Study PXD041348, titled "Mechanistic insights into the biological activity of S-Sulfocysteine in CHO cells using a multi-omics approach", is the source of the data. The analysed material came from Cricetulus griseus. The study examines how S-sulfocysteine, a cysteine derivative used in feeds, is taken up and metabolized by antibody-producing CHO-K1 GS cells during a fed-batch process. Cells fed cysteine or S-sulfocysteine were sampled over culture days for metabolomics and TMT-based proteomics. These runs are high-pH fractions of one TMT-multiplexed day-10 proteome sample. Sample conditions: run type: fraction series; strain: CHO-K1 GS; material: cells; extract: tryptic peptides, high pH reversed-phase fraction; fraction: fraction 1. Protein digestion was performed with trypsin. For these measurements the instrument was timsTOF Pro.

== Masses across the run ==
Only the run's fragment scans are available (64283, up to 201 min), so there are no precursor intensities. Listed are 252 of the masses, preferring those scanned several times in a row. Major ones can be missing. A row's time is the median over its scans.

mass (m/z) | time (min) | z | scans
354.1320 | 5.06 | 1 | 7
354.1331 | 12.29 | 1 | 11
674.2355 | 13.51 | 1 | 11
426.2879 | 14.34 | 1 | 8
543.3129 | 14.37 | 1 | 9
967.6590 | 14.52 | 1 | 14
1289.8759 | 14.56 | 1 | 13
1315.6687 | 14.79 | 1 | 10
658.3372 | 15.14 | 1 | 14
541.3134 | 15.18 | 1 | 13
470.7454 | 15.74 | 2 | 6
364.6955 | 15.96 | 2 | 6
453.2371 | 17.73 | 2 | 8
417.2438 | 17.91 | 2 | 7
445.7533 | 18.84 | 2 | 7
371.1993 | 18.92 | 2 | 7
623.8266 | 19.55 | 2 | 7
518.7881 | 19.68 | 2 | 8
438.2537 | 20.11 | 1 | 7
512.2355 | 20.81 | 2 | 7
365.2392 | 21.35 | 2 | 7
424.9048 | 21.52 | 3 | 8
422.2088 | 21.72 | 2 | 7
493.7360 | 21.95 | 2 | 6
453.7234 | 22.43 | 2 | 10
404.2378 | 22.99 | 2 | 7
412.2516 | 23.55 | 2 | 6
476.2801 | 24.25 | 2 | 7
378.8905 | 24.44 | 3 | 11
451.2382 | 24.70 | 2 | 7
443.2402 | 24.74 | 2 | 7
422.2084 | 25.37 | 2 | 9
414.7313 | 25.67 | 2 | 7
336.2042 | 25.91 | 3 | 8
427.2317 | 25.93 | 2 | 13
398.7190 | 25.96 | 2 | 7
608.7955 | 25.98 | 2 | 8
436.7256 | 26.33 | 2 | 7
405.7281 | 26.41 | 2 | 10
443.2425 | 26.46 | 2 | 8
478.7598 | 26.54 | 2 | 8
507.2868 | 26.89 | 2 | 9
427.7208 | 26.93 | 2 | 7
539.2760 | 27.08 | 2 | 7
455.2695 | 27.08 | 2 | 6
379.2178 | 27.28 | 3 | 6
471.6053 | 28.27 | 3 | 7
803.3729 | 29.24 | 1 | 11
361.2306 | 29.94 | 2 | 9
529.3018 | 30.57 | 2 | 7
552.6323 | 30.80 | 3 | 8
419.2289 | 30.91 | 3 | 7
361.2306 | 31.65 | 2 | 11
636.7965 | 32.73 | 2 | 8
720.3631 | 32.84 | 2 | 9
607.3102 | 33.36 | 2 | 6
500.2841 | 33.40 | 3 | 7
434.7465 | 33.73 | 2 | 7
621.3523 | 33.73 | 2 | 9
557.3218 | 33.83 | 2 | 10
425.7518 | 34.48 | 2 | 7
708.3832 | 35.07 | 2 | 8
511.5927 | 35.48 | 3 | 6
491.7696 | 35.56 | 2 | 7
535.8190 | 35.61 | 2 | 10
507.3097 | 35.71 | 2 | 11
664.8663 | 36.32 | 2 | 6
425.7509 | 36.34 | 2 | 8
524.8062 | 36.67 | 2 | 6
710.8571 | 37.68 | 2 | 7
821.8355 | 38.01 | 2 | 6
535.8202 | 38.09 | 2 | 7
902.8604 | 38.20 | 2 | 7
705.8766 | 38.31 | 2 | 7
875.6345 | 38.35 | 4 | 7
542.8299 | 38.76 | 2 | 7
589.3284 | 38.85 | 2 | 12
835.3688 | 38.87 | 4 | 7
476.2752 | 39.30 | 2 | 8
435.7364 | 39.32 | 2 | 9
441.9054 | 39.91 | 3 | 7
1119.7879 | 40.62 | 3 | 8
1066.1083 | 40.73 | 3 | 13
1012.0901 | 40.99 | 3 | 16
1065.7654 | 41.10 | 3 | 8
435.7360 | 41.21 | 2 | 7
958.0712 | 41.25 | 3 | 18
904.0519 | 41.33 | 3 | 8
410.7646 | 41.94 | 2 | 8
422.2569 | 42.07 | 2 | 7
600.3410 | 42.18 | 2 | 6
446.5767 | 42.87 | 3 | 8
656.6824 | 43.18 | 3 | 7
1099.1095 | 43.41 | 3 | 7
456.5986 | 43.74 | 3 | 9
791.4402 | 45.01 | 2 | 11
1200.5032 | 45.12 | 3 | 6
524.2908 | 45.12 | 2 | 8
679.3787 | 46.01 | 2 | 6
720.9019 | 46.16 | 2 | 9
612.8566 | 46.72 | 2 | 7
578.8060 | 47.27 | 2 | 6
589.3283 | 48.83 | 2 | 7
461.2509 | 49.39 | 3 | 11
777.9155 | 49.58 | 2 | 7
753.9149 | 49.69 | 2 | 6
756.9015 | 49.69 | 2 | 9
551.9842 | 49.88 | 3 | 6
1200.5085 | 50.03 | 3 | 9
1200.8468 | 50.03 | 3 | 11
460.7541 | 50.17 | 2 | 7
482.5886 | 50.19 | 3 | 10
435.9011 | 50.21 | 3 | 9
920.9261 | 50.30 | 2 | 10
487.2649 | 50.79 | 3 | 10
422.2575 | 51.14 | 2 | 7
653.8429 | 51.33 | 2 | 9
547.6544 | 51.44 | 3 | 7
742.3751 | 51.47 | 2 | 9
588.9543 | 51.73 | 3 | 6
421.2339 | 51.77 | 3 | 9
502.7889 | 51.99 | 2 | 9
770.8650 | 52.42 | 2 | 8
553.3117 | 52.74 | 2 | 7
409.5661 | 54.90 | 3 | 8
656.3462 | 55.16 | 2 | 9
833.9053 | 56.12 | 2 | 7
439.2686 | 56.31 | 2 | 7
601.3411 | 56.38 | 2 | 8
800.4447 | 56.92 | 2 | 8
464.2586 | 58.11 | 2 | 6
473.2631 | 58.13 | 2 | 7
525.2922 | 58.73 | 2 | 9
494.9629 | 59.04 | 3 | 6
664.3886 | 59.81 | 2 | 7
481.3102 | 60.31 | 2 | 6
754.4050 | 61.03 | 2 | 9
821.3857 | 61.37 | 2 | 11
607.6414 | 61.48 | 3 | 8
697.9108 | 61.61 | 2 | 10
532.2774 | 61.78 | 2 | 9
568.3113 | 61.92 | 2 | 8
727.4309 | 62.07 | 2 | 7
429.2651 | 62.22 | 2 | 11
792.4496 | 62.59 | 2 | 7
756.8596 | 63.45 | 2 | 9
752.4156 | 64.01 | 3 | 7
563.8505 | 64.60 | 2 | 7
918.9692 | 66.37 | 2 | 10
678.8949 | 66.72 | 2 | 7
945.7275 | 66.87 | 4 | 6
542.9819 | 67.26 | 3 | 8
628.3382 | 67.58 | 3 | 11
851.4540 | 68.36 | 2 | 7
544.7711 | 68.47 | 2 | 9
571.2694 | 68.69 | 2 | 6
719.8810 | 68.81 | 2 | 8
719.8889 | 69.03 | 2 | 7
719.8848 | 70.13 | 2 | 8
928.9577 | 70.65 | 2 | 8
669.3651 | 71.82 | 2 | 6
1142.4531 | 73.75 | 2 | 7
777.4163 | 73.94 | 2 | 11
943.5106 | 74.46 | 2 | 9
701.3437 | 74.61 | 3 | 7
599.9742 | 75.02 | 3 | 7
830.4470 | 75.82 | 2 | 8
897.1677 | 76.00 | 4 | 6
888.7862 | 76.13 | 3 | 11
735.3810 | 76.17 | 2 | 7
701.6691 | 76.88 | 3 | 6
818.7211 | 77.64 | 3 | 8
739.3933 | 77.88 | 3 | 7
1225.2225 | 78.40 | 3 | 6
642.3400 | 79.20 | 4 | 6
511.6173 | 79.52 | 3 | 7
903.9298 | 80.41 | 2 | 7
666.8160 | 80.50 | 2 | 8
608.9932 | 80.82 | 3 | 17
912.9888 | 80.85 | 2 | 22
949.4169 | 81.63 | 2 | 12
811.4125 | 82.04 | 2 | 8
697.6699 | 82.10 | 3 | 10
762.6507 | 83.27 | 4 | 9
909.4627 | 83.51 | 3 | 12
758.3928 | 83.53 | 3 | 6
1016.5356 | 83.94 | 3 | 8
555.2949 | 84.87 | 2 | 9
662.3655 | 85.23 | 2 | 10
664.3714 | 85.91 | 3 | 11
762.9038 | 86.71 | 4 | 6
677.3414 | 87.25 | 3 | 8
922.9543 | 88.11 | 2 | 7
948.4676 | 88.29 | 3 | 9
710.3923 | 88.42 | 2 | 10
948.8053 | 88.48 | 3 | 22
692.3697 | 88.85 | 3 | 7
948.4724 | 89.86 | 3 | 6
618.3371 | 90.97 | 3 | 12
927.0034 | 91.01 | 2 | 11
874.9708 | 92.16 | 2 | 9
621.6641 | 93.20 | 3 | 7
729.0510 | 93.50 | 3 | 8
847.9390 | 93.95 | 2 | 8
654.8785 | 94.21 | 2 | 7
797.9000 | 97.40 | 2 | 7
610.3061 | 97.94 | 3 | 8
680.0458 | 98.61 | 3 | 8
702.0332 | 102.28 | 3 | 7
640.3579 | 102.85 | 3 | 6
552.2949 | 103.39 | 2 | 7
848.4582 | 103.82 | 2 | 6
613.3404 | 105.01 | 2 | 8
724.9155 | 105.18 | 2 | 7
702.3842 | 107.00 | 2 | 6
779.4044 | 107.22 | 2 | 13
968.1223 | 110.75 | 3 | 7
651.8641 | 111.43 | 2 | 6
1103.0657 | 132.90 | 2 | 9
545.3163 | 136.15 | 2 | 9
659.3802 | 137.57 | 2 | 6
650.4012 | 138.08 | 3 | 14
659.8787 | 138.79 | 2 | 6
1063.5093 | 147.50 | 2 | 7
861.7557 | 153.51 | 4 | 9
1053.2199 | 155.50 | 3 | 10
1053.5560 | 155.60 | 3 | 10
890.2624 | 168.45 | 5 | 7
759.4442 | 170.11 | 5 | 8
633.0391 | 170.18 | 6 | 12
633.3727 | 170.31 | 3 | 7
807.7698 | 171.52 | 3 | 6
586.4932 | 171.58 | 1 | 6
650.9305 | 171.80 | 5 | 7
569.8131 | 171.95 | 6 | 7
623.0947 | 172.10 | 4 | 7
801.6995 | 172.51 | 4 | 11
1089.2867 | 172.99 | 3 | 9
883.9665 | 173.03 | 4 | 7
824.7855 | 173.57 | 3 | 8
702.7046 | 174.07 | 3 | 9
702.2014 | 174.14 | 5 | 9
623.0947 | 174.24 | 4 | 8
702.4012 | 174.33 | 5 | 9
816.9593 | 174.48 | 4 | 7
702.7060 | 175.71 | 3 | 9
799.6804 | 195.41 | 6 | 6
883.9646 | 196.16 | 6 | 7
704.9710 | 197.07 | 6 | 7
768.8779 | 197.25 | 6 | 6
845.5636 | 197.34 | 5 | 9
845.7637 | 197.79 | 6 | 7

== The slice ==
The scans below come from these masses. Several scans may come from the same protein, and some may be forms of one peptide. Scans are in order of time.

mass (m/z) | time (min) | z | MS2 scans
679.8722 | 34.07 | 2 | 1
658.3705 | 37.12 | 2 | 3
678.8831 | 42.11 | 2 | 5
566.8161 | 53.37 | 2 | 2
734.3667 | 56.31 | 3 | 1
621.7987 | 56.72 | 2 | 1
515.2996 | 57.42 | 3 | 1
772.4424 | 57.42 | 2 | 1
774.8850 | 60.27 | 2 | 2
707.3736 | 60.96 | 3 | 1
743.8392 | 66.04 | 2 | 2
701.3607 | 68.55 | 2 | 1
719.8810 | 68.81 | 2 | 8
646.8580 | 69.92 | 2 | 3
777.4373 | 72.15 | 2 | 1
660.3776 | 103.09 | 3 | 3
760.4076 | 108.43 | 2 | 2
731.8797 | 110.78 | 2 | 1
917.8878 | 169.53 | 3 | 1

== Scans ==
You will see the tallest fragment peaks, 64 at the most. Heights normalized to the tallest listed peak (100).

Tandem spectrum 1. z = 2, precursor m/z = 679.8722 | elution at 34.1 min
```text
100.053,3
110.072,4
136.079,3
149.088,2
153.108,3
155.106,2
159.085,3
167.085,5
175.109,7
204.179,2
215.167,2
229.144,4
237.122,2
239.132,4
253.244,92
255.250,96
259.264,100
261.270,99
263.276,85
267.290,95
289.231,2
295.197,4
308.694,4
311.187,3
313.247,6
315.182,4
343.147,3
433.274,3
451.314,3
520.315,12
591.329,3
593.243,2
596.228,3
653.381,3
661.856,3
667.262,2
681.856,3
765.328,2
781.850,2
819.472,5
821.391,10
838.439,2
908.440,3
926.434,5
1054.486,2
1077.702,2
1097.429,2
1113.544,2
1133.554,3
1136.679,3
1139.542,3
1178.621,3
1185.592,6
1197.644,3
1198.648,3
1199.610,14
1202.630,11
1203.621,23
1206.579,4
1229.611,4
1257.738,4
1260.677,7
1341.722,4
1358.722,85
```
Annotated peaks: 433.274 -> b1, 451.314 -> y1, 520.315 -> b2, 653.381 -> y3, 821.391 -> b5, 908.440 -> b6
Best hit: [TMTpro]-QSGEDSK[TMTpro]
How sure: 0.90
From: Histone-lysine N-methyltransferase 2C (Kmt2c, A0A9J7JWM7)

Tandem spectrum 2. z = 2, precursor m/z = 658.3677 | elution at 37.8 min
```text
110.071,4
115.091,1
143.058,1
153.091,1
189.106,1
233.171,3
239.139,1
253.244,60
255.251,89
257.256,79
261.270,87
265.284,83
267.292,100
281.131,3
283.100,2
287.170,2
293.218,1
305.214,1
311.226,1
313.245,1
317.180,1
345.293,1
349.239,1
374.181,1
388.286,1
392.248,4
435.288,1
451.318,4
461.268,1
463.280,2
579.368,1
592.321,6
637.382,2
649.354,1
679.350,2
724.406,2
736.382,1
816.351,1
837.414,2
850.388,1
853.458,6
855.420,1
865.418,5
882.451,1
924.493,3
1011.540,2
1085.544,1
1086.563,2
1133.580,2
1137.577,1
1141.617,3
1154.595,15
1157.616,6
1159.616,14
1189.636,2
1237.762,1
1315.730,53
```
Annotated peaks: 305.214 -> cleaved tag, 392.248 -> b1, 435.288 -> a2, 451.318 -> y1, 463.280 -> b2, 592.321 -> b3, 637.382 -> y3, 649.354 -> prec-H2O 2+, 679.350 -> b4, 724.406 -> y4, 736.382 -> b5, 853.458 -> y5, 865.418 -> b6, 924.493 -> y6, 1315.730 -> prec
Best hit: [TMTpro]-SAESGEK[TMTpro]
How sure: 0.90
From: Vacuolar protein sorting 13C (A0A8C2M076)

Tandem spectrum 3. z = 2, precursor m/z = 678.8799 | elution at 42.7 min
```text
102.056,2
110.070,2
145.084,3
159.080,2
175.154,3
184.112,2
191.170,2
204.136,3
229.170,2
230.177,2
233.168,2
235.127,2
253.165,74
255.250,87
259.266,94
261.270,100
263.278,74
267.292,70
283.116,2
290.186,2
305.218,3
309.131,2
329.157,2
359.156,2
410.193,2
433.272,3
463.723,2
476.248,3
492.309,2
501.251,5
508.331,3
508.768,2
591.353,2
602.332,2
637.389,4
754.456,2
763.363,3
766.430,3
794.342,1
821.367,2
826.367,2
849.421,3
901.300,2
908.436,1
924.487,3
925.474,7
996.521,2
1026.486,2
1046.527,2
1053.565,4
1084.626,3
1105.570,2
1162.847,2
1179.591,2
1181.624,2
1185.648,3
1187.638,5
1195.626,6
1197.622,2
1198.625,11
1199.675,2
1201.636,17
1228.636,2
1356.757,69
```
Annotated peaks: 102.056 -> immonium E, 433.272 -> b2, 492.309 -> a3, 591.353 -> b4, 637.389 -> y3, 766.430 -> y4, 849.421 -> b6, 924.487 -> y6, 1356.757 -> prec
Best hit: [TMTpro]-GASAEEGK[TMTpro]
How sure: 0.90
From: DNA (cytosine-5-)-methyltransferase (A0A8C2MN27)

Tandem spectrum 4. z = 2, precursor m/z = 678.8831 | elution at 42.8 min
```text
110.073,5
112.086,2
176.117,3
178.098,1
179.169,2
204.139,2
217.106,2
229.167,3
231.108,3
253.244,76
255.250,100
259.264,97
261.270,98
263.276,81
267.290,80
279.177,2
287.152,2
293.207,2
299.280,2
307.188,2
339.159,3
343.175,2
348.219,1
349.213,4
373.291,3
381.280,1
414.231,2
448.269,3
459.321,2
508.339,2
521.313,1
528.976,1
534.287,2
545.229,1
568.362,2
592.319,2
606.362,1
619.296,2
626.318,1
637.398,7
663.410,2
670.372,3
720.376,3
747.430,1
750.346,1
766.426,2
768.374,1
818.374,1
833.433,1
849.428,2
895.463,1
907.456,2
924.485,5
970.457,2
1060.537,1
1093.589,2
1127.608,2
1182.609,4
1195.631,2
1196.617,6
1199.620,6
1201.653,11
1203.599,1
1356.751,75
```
Same precursor as scan 3 and at about the same time. Recurring here: that scan's b6, y4 and y6.
Annotated peaks: 508.339 -> y2, 670.372 -> prec-NH3 2+, 720.376 -> b5, 766.426 -> y4, 849.428 -> b6, 907.456 -> y6-NH3, 924.485 -> y6, 1356.751 -> prec
Best hit: [TMTpro]-GASAEEGK[TMTpro]
How sure: 0.90
From: DNA (cytosine-5-)-methyltransferase (A0A8C2MN27)

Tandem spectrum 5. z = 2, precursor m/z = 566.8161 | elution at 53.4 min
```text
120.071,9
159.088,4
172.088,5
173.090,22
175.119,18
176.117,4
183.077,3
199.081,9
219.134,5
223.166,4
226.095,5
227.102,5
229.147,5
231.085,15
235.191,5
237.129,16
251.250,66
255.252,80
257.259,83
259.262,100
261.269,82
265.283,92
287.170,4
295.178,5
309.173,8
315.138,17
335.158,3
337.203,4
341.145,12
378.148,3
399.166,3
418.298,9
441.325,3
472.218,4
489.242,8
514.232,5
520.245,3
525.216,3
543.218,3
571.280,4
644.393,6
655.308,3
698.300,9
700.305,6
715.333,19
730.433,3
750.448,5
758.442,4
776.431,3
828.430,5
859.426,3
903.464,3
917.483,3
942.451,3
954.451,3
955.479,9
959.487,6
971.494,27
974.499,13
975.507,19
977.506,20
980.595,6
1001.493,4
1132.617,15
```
Annotated peaks: 175.119 -> y1, 418.298 -> b1, 472.218 -> y4-NH3, 489.242 -> y4, 644.393 -> b3, 715.333 -> y6, 758.442 -> b4
Best hit: [TMTpro]-LPENAER
How sure: 0.40
Alternatives: other, 0.60
From: protein-tyrosine-phosphatase (H671_5g15049, A0A061I316), if the peptide is right

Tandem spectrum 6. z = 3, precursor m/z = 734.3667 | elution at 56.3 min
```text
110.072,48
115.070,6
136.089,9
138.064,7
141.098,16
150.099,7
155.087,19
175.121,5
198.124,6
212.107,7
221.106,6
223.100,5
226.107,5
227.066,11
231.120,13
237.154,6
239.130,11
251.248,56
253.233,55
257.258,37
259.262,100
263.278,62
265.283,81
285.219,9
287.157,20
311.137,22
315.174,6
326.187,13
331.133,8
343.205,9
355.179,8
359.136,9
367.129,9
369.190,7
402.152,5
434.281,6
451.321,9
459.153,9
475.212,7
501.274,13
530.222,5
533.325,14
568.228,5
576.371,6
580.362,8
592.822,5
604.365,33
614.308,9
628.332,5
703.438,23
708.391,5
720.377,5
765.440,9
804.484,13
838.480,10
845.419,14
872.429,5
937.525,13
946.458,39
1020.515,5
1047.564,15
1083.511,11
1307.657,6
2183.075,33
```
Annotated peaks: 110.072 -> immonium H, 115.070 -> y2-NH3 2+, 175.121 -> y1, 326.187 -> y3-NH3, 343.205 -> y3, 501.274 -> y5, 533.325 -> b2, 576.371 -> a3, 604.365 -> b3, 628.332 -> b9 2+, 703.438 -> b4, 720.377 -> b11-H2O 2+, 804.484 -> b5, 845.419 -> y8, 946.458 -> y9, 1047.564 -> b7, 1083.511 -> y10
Best hit: [TMTpro]-EVAVTQDAHTTQDASPAR
How sure: 0.90
From: Vacuolar protein sorting 13C (A0A8C2M076)

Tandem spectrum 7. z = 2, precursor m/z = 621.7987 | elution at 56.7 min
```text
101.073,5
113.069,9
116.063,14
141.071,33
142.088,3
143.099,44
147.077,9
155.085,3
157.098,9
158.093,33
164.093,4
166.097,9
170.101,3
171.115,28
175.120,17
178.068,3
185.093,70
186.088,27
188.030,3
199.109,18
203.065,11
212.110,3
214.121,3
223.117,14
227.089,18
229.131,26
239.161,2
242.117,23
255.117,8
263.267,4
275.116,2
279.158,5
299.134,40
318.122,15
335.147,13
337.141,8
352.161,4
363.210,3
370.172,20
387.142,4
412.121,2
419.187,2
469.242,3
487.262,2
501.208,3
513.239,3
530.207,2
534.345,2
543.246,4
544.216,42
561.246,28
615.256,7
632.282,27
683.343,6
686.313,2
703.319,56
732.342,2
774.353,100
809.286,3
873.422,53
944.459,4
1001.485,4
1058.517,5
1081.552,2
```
Annotated peaks: 157.098 -> a2, 158.093 -> y1-NH3, 175.120 -> y1, 185.093 -> b2, 186.088 -> int(AGG), 214.121 -> a3, 242.117 -> b3, 299.134 -> b4, 318.122 -> y2-NH3, 335.147 -> y2, 352.161 -> y6 2+, 370.172 -> b5, 469.242 -> b6, 544.216 -> y4-NH3, 561.246 -> y4, 615.256 -> y5-NH3, 632.282 -> y5, 703.319 -> y6, 774.353 -> y7, 873.422 -> y8, 944.459 -> y9, 1001.485 -> y10, 1058.517 -> y11
Best hit: [Acetyl]-AAGGAVAAAPEC[Carbamidomethyl]R
How sure: 0.99
From: Muskelin isoform X4 (Mkln1, A0A9J7J8R3)

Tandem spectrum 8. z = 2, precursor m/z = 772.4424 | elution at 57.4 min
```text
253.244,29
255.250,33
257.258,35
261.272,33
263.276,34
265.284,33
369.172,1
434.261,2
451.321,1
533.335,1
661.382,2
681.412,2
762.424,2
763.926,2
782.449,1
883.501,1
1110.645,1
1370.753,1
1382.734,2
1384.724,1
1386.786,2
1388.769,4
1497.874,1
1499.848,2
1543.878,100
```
Annotated peaks: 434.261 -> b1, 451.321 -> y1, 533.335 -> b2, 661.382 -> b3, 681.412 -> y3, 762.424 -> b4, 763.926 -> prec-NH3 2+, 782.449 -> y4, 883.501 -> y5, 1110.645 -> y7, 1543.878 -> prec
Best hit: [TMTpro]-EVQTTTEK[TMTpro]
How sure: 0.90
From: Vacuolar protein sorting 13C (A0A8C2M076)

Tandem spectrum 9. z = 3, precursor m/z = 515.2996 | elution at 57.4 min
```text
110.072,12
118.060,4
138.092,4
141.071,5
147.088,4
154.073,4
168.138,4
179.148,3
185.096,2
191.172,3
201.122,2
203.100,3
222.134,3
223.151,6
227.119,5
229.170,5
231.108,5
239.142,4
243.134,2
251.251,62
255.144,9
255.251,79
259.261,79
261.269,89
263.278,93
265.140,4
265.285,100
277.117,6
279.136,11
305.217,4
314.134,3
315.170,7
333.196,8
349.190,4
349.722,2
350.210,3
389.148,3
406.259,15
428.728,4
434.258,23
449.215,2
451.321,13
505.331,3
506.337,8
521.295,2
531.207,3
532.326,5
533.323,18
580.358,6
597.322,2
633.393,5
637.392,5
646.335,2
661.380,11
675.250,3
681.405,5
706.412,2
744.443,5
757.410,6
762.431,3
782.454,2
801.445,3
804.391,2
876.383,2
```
The same neutral mass as scan 8, in a different charge state and at about the same time. Shared peaks include that scan's b1, b2, b3, b4, y1, y3 and y4.
Annotated peaks: 406.259 -> a1, 434.258 -> b1, 451.321 -> y1, 505.331 -> a2, 533.323 -> b2, 580.358 -> y2, 633.393 -> a3, 661.380 -> b3, 681.405 -> y3, 762.431 -> b4, 782.454 -> y4
Best hit: [TMTpro]-EVQTTTEK[TMTpro]
How sure: 0.90
From: Vacuolar protein sorting 13C (A0A8C2M076)

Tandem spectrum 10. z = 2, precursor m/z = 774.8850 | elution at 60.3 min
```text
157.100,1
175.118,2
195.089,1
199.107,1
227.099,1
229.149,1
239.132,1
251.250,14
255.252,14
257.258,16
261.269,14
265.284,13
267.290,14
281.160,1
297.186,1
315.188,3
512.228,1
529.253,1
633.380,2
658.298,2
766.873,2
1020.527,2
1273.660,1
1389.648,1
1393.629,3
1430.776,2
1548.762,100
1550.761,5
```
Annotated peaks: 175.118 -> y1, 512.228 -> y4-NH3, 529.253 -> y4, 633.380 -> b3, 658.298 -> y5, 1020.527 -> b6, 1548.762 -> prec
Best hit: [TMTpro]-SLQEEEPC[Carbamidomethyl]PR
How sure: 0.90
From: Muskelin isoform X4 (Mkln1, A0A9J7J8R3)

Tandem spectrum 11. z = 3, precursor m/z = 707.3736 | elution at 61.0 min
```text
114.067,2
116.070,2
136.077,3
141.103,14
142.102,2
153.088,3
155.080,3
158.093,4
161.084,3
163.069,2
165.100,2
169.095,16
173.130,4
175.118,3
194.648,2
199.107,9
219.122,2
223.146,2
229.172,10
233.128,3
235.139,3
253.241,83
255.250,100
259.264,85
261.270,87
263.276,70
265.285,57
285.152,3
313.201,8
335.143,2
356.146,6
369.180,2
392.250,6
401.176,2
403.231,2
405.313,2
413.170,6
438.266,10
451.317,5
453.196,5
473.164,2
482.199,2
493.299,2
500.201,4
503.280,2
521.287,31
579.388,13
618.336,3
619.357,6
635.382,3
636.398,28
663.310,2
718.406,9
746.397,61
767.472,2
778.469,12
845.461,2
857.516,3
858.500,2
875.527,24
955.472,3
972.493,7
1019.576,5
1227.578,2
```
Annotated peaks: 356.146 -> int(PEE), 392.250 -> b1, 438.266 -> y6 2+, 451.317 -> y1, 493.299 -> a2, 503.280 -> b2-H2O, 521.287 -> b2, 618.336 -> b3, 636.398 -> y3, 718.406 -> a4, 746.397 -> b4, 778.469 -> y5, 858.500 -> y6-NH3, 875.527 -> y6, 955.472 -> b6-NH3, 972.493 -> b6, 1019.576 -> y8, 1227.578 -> b9-H2O
Best hit: [TMTpro]-SEPQPEEGSPAAGQK[TMTpro]
How sure: 0.99
From: DNA (cytosine-5-)-methyltransferase (A0A8C2MN27)

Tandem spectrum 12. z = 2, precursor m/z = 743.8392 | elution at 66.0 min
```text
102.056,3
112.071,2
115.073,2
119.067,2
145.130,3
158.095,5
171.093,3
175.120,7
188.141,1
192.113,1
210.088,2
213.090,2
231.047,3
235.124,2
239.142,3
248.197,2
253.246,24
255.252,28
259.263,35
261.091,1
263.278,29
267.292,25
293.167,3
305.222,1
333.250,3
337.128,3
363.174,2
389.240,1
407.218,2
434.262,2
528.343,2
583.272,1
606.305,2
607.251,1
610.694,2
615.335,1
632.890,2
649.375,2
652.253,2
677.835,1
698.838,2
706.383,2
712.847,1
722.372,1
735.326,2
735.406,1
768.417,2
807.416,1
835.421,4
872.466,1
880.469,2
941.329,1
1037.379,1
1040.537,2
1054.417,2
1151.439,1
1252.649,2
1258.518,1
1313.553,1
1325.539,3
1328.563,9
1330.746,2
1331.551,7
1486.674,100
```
Annotated peaks: 102.056 -> immonium E, 158.095 -> y1-NH3, 175.120 -> y1, 528.343 -> b2-H2O, 652.253 -> y5, 706.383 -> b3, 735.326 -> prec-NH3 2+, 835.421 -> b4, 941.329 -> y7, 1037.379 -> y8-NH3, 1054.417 -> y8, 1486.674 -> prec
Best hit: [TMTpro]-QLC[Carbamidomethyl]EMEGC[Carbamidomethyl]R
How sure: 0.90
From: Cerebellar degeneration-related protein 2-like isoform X2 (Cdr2l, A0A9J7GDP3)

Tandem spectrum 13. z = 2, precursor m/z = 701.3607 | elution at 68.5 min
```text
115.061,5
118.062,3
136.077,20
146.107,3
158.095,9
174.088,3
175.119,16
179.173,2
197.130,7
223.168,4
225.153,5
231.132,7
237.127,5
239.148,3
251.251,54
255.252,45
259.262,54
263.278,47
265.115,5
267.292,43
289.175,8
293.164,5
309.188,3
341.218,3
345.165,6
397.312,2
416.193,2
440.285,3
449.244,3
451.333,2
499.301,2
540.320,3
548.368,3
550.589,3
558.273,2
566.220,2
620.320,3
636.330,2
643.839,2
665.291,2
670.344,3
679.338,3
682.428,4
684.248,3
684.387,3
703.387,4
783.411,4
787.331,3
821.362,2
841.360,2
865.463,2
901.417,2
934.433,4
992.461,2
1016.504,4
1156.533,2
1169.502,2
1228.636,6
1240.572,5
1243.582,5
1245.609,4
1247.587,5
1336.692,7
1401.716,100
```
Annotated peaks: 136.077 -> immonium Y, 158.095 -> y1-NH3, 175.119 -> y1, 440.285 -> a1, 821.362 -> y7, 934.433 -> y8, 1401.716 -> prec
Best hit: [TMTpro]-YLTAEETDR
How sure: 0.90
From: Nuclear receptor coactivator 5 (Ncoa5, G3H8U6)

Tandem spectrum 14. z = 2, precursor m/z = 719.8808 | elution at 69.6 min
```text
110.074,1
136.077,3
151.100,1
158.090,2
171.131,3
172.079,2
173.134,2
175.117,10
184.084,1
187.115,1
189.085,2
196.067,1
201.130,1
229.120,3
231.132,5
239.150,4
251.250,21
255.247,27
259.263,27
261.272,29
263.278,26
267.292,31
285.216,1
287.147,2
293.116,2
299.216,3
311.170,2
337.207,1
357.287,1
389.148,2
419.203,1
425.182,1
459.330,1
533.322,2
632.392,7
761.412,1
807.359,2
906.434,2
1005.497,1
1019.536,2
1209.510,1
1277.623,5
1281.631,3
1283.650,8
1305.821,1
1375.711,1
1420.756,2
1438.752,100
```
Annotated peaks: 136.077 -> immonium Y, 158.090 -> y1-NH3, 175.117 -> y1, 533.322 -> b2, 632.392 -> b3, 807.359 -> y6, 906.434 -> y7, 1005.497 -> y8, 1438.752 -> prec
Best hit: [TMTpro]-EVVPYEENR
How sure: 0.90
From: protein-tyrosine-phosphatase (H671_5g15049, A0A061I316)

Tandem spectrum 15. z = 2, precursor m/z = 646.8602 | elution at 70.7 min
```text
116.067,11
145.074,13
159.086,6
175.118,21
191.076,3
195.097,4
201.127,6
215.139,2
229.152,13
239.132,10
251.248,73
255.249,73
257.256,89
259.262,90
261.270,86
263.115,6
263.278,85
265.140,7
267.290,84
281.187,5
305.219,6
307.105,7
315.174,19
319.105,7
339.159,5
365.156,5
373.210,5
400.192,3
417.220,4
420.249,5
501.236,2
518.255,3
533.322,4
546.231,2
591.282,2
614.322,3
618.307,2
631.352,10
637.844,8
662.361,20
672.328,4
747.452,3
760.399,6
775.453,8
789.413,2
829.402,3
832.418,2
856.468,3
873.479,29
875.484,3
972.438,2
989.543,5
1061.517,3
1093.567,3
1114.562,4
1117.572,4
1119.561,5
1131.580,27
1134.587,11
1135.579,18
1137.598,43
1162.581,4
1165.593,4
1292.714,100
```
Annotated peaks: 175.118 -> y1, 400.192 -> y3-NH3, 417.220 -> y3, 420.249 -> b1, 501.236 -> y4-NH3, 533.322 -> b2, 614.322 -> y5-NH3, 631.352 -> y5, 637.844 -> prec-H2O 2+, 662.361 -> b3, 747.452 -> a4, 760.399 -> y6, 775.453 -> b4, 856.468 -> y7-NH3, 873.479 -> y7, 1292.714 -> prec
Best hit: [TMTpro]-DLELTNQR
How sure: 0.90
From: Cerebellar degeneration-related protein 2-like isoform X2 (Cdr2l, A0A9J7GDP3)

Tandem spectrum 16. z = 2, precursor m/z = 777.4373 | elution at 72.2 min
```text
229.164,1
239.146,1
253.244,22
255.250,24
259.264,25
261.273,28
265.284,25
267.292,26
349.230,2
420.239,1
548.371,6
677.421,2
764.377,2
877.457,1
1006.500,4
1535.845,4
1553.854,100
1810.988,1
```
Annotated peaks: 420.239 -> b1, 548.371 -> y2, 677.421 -> y3, 764.377 -> b5, 877.457 -> b6, 1006.500 -> b7, 1553.854 -> prec
Best hit: [TMTpro]-DASGELEPK[TMTpro]
How sure: 0.85
Alternatives: other, 0.15
From: Ethanolamine kinase (Chka, A0A9J7FRM1)

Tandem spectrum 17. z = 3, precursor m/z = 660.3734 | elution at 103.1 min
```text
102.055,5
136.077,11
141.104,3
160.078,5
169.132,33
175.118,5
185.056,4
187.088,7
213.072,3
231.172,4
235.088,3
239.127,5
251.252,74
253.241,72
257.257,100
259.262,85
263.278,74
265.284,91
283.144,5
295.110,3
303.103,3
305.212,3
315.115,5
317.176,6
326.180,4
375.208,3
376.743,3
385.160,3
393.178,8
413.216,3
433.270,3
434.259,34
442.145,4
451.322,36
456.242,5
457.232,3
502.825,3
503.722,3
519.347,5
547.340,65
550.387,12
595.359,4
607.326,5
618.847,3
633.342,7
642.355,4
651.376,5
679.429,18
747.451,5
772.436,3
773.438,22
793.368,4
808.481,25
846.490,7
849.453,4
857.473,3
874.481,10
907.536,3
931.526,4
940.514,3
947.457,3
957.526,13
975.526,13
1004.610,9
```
Annotated peaks: 102.055 -> immonium E, 305.212 -> cleaved tag, 434.259 -> b1, 451.322 -> y1, 457.232 -> int(VEEV), 519.347 -> a2, 547.340 -> b2, 550.387 -> y2, 679.429 -> y3, 773.438 -> b4, 808.481 -> y4, 846.490 -> a5, 874.481 -> b5, 907.536 -> y5, 957.526 -> b6-H2O, 975.526 -> b6, 1004.610 -> y6
Best hit: [TMTpro]-EIPETTPVEEVK[TMTpro]
How sure: 0.99
From: La-related protein 4 isoform X2 (Larp4, A0A9J7JC52)

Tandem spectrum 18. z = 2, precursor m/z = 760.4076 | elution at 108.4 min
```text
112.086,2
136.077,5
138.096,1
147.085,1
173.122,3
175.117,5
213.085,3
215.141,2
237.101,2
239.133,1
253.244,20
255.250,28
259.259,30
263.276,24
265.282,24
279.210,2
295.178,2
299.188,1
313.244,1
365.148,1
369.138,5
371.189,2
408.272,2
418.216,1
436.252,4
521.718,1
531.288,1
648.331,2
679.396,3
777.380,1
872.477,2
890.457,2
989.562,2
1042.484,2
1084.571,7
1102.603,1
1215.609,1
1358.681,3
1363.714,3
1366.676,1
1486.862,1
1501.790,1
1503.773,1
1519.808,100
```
Annotated peaks: 112.086 -> immonium R-NH3, 175.117 -> y1, 436.252 -> b1, 531.288 -> y4, 648.331 -> b3, 777.380 -> b4, 872.477 -> y7, 890.457 -> b5, 1084.571 -> y9, 1102.603 -> b7, 1519.808 -> prec
Best hit: [TMTpro]-MPDELVLENR
How sure: 0.90
From: La-related protein 4 isoform X2 (Larp4, A0A9J7JC52)

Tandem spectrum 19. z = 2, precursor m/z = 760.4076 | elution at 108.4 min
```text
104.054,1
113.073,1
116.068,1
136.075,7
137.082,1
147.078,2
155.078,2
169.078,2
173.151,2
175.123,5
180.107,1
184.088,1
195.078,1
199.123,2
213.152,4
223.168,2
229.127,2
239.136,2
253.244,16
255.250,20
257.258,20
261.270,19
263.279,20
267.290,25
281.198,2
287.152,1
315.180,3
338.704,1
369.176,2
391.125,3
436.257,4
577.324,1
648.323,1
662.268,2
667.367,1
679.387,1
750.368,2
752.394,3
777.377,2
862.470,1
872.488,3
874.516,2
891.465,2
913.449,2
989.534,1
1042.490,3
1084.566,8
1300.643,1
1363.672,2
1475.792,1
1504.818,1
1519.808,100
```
Same precursor as scan 18 and at about the same time. Shared peaks include that scan's b1, b4, y7 and y9.
Annotated peaks: 104.054 -> immonium M, 436.257 -> b1, 777.377 -> b4, 872.488 -> y7, 989.534 -> b6, 1084.566 -> y9, 1519.808 -> prec
Best hit: [TMTpro]-MPDELVLENR
How sure: 0.90
From: La-related protein 4 isoform X2 (Larp4, A0A9J7JC52)

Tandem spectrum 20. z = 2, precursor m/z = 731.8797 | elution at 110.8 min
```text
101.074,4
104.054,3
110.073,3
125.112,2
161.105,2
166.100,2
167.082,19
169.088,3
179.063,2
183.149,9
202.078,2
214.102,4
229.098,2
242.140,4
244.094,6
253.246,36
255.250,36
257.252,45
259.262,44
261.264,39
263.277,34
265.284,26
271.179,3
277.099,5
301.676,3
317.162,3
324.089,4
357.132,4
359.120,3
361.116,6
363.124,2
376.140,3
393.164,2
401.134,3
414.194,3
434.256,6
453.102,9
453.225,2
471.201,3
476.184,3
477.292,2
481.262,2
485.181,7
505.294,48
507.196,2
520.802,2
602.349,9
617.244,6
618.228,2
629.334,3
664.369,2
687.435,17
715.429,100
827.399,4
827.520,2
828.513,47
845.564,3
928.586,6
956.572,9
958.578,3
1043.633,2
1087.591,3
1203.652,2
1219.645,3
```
Annotated peaks: 104.054 -> immonium M, 244.094 -> y2-NH3, 359.120 -> y3-NH3, 434.256 -> b1, 505.294 -> b2, 602.349 -> b3, 687.435 -> a4, 715.429 -> b4, 828.513 -> b5, 956.572 -> b6
Best hit: [TMTpro]-EAPILQMDQN
How sure: 0.99
From: La-related protein 4 isoform X2 (Larp4, A0A9J7JC52)

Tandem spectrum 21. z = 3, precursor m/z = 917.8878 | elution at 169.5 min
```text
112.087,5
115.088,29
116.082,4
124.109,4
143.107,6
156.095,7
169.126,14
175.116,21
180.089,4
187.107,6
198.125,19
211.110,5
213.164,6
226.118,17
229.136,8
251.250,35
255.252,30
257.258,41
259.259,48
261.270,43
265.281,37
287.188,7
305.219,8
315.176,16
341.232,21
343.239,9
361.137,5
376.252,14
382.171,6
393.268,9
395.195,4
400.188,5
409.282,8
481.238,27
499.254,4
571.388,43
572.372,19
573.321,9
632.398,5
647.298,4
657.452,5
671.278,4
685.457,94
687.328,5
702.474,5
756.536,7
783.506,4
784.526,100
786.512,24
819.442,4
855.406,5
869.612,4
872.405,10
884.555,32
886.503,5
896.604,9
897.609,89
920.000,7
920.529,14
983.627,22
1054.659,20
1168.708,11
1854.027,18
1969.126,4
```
Annotated peaks: 112.087 -> immonium R-NH3, 175.116 -> y1, 187.107 -> int(SV), 198.125 -> int(PQ-CO), 226.118 -> int(PQ), 376.252 -> b1, 409.282 -> int(PVIV), 499.254 -> int(PQSSV), 571.388 -> y5, 572.372 -> b3, 685.457 -> b4, 784.526 -> b5, 869.612 -> a6, 884.555 -> y8, 897.609 -> b6, 983.627 -> y9, 1054.659 -> y10, 1168.708 -> y11
Best hit: [TMTpro]-APVIVIPQSSVSTNAVVVDLGLIR
How sure: 0.90
From: Vacuolar protein sorting 13C (A0A8C2M076)

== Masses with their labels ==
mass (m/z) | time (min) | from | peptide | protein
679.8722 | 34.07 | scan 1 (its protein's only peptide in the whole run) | [TMTpro]-QSGEDSK[TMTpro] | Kmt2c (rests on one peptide)
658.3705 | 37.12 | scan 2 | [TMTpro]-SAESGEK[TMTpro] | Vacuolar protein sorting 13C (A0A8C2M076)
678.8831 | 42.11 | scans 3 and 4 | [TMTpro]-GASAEEGK[TMTpro] | DNA (cytosine-5-)-methyltransferase (A0A8C2MN27)
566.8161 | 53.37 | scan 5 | [TMTpro]-LPENAER (only a guess) | protein-tyrosine-phosphatase (A0A061I316), if the peptide is right
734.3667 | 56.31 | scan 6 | [TMTpro]-EVAVTQDAHTTQDASPAR | Vacuolar protein sorting 13C (A0A8C2M076)
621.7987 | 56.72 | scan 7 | [Acetyl]-AAGGAVAAAPEC[Carbamidomethyl]R | Mkln1
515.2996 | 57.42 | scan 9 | [TMTpro]-EVQTTTEK[TMTpro] | Vacuolar protein sorting 13C (A0A8C2M076)
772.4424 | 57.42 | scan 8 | [TMTpro]-EVQTTTEK[TMTpro] | Vacuolar protein sorting 13C (A0A8C2M076)
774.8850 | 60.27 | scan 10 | [TMTpro]-SLQEEEPC[Carbamidomethyl]PR | Mkln1
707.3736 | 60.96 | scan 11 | [TMTpro]-SEPQPEEGSPAAGQK[TMTpro] | DNA (cytosine-5-)-methyltransferase (A0A8C2MN27)
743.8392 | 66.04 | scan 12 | [TMTpro]-QLC[Carbamidomethyl]EMEGC[Carbamidomethyl]R | Cdr2l
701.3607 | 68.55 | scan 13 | [TMTpro]-YLTAEETDR | Ncoa5
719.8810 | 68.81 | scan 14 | [TMTpro]-EVVPYEENR | protein-tyrosine-phosphatase (A0A061I316)
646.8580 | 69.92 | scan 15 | [TMTpro]-DLELTNQR | Cdr2l
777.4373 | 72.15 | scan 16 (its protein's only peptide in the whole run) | [TMTpro]-DASGELEPK[TMTpro] | Chka (rests on one peptide)
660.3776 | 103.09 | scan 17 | [TMTpro]-EIPETTPVEEVK[TMTpro] | Larp4
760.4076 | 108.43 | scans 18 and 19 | [TMTpro]-MPDELVLENR | Larp4
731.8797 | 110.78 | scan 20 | [TMTpro]-EAPILQMDQN | Larp4
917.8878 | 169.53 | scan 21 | [TMTpro]-APVIVIPQSSVSTNAVVVDLGLIR | Vacuolar protein sorting 13C (A0A8C2M076)

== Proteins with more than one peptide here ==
- Scans 2, 6, 8, 9 and 21: 4 peptides of Vacuolar protein sorting 13C (A0A8C2M076). These scans cover residues 463-469, 1050-1057, 1241-1264 and 1390-1407 of its 3742 residues.
- Scans 3, 4 and 11: 2 peptides of DNA (cytosine-5-)-methyltransferase (A0A8C2MN27). These scans cover residues 97-111 and 143-150 of its 911 residues.
- Scans 7 and 10: 2 peptides of Muskelin isoform X4 (Mkln1, A0A9J7J8R3). These scans cover residues 2-14 and 593-602 of its 753 residues.
- Scans 12 and 15: 2 peptides of Cerebellar degeneration-related protein 2-like isoform X2 (Cdr2l, A0A9J7GDP3). These scans cover residues 93-100 and 234-242 of its 466 residues.
- Scans 17, 18, 19 and 20: 3 peptides of La-related protein 4 isoform X2 (Larp4, A0A9J7JC52). These scans cover residues 202-213, 426-435 and 491-500 of its 722 residues.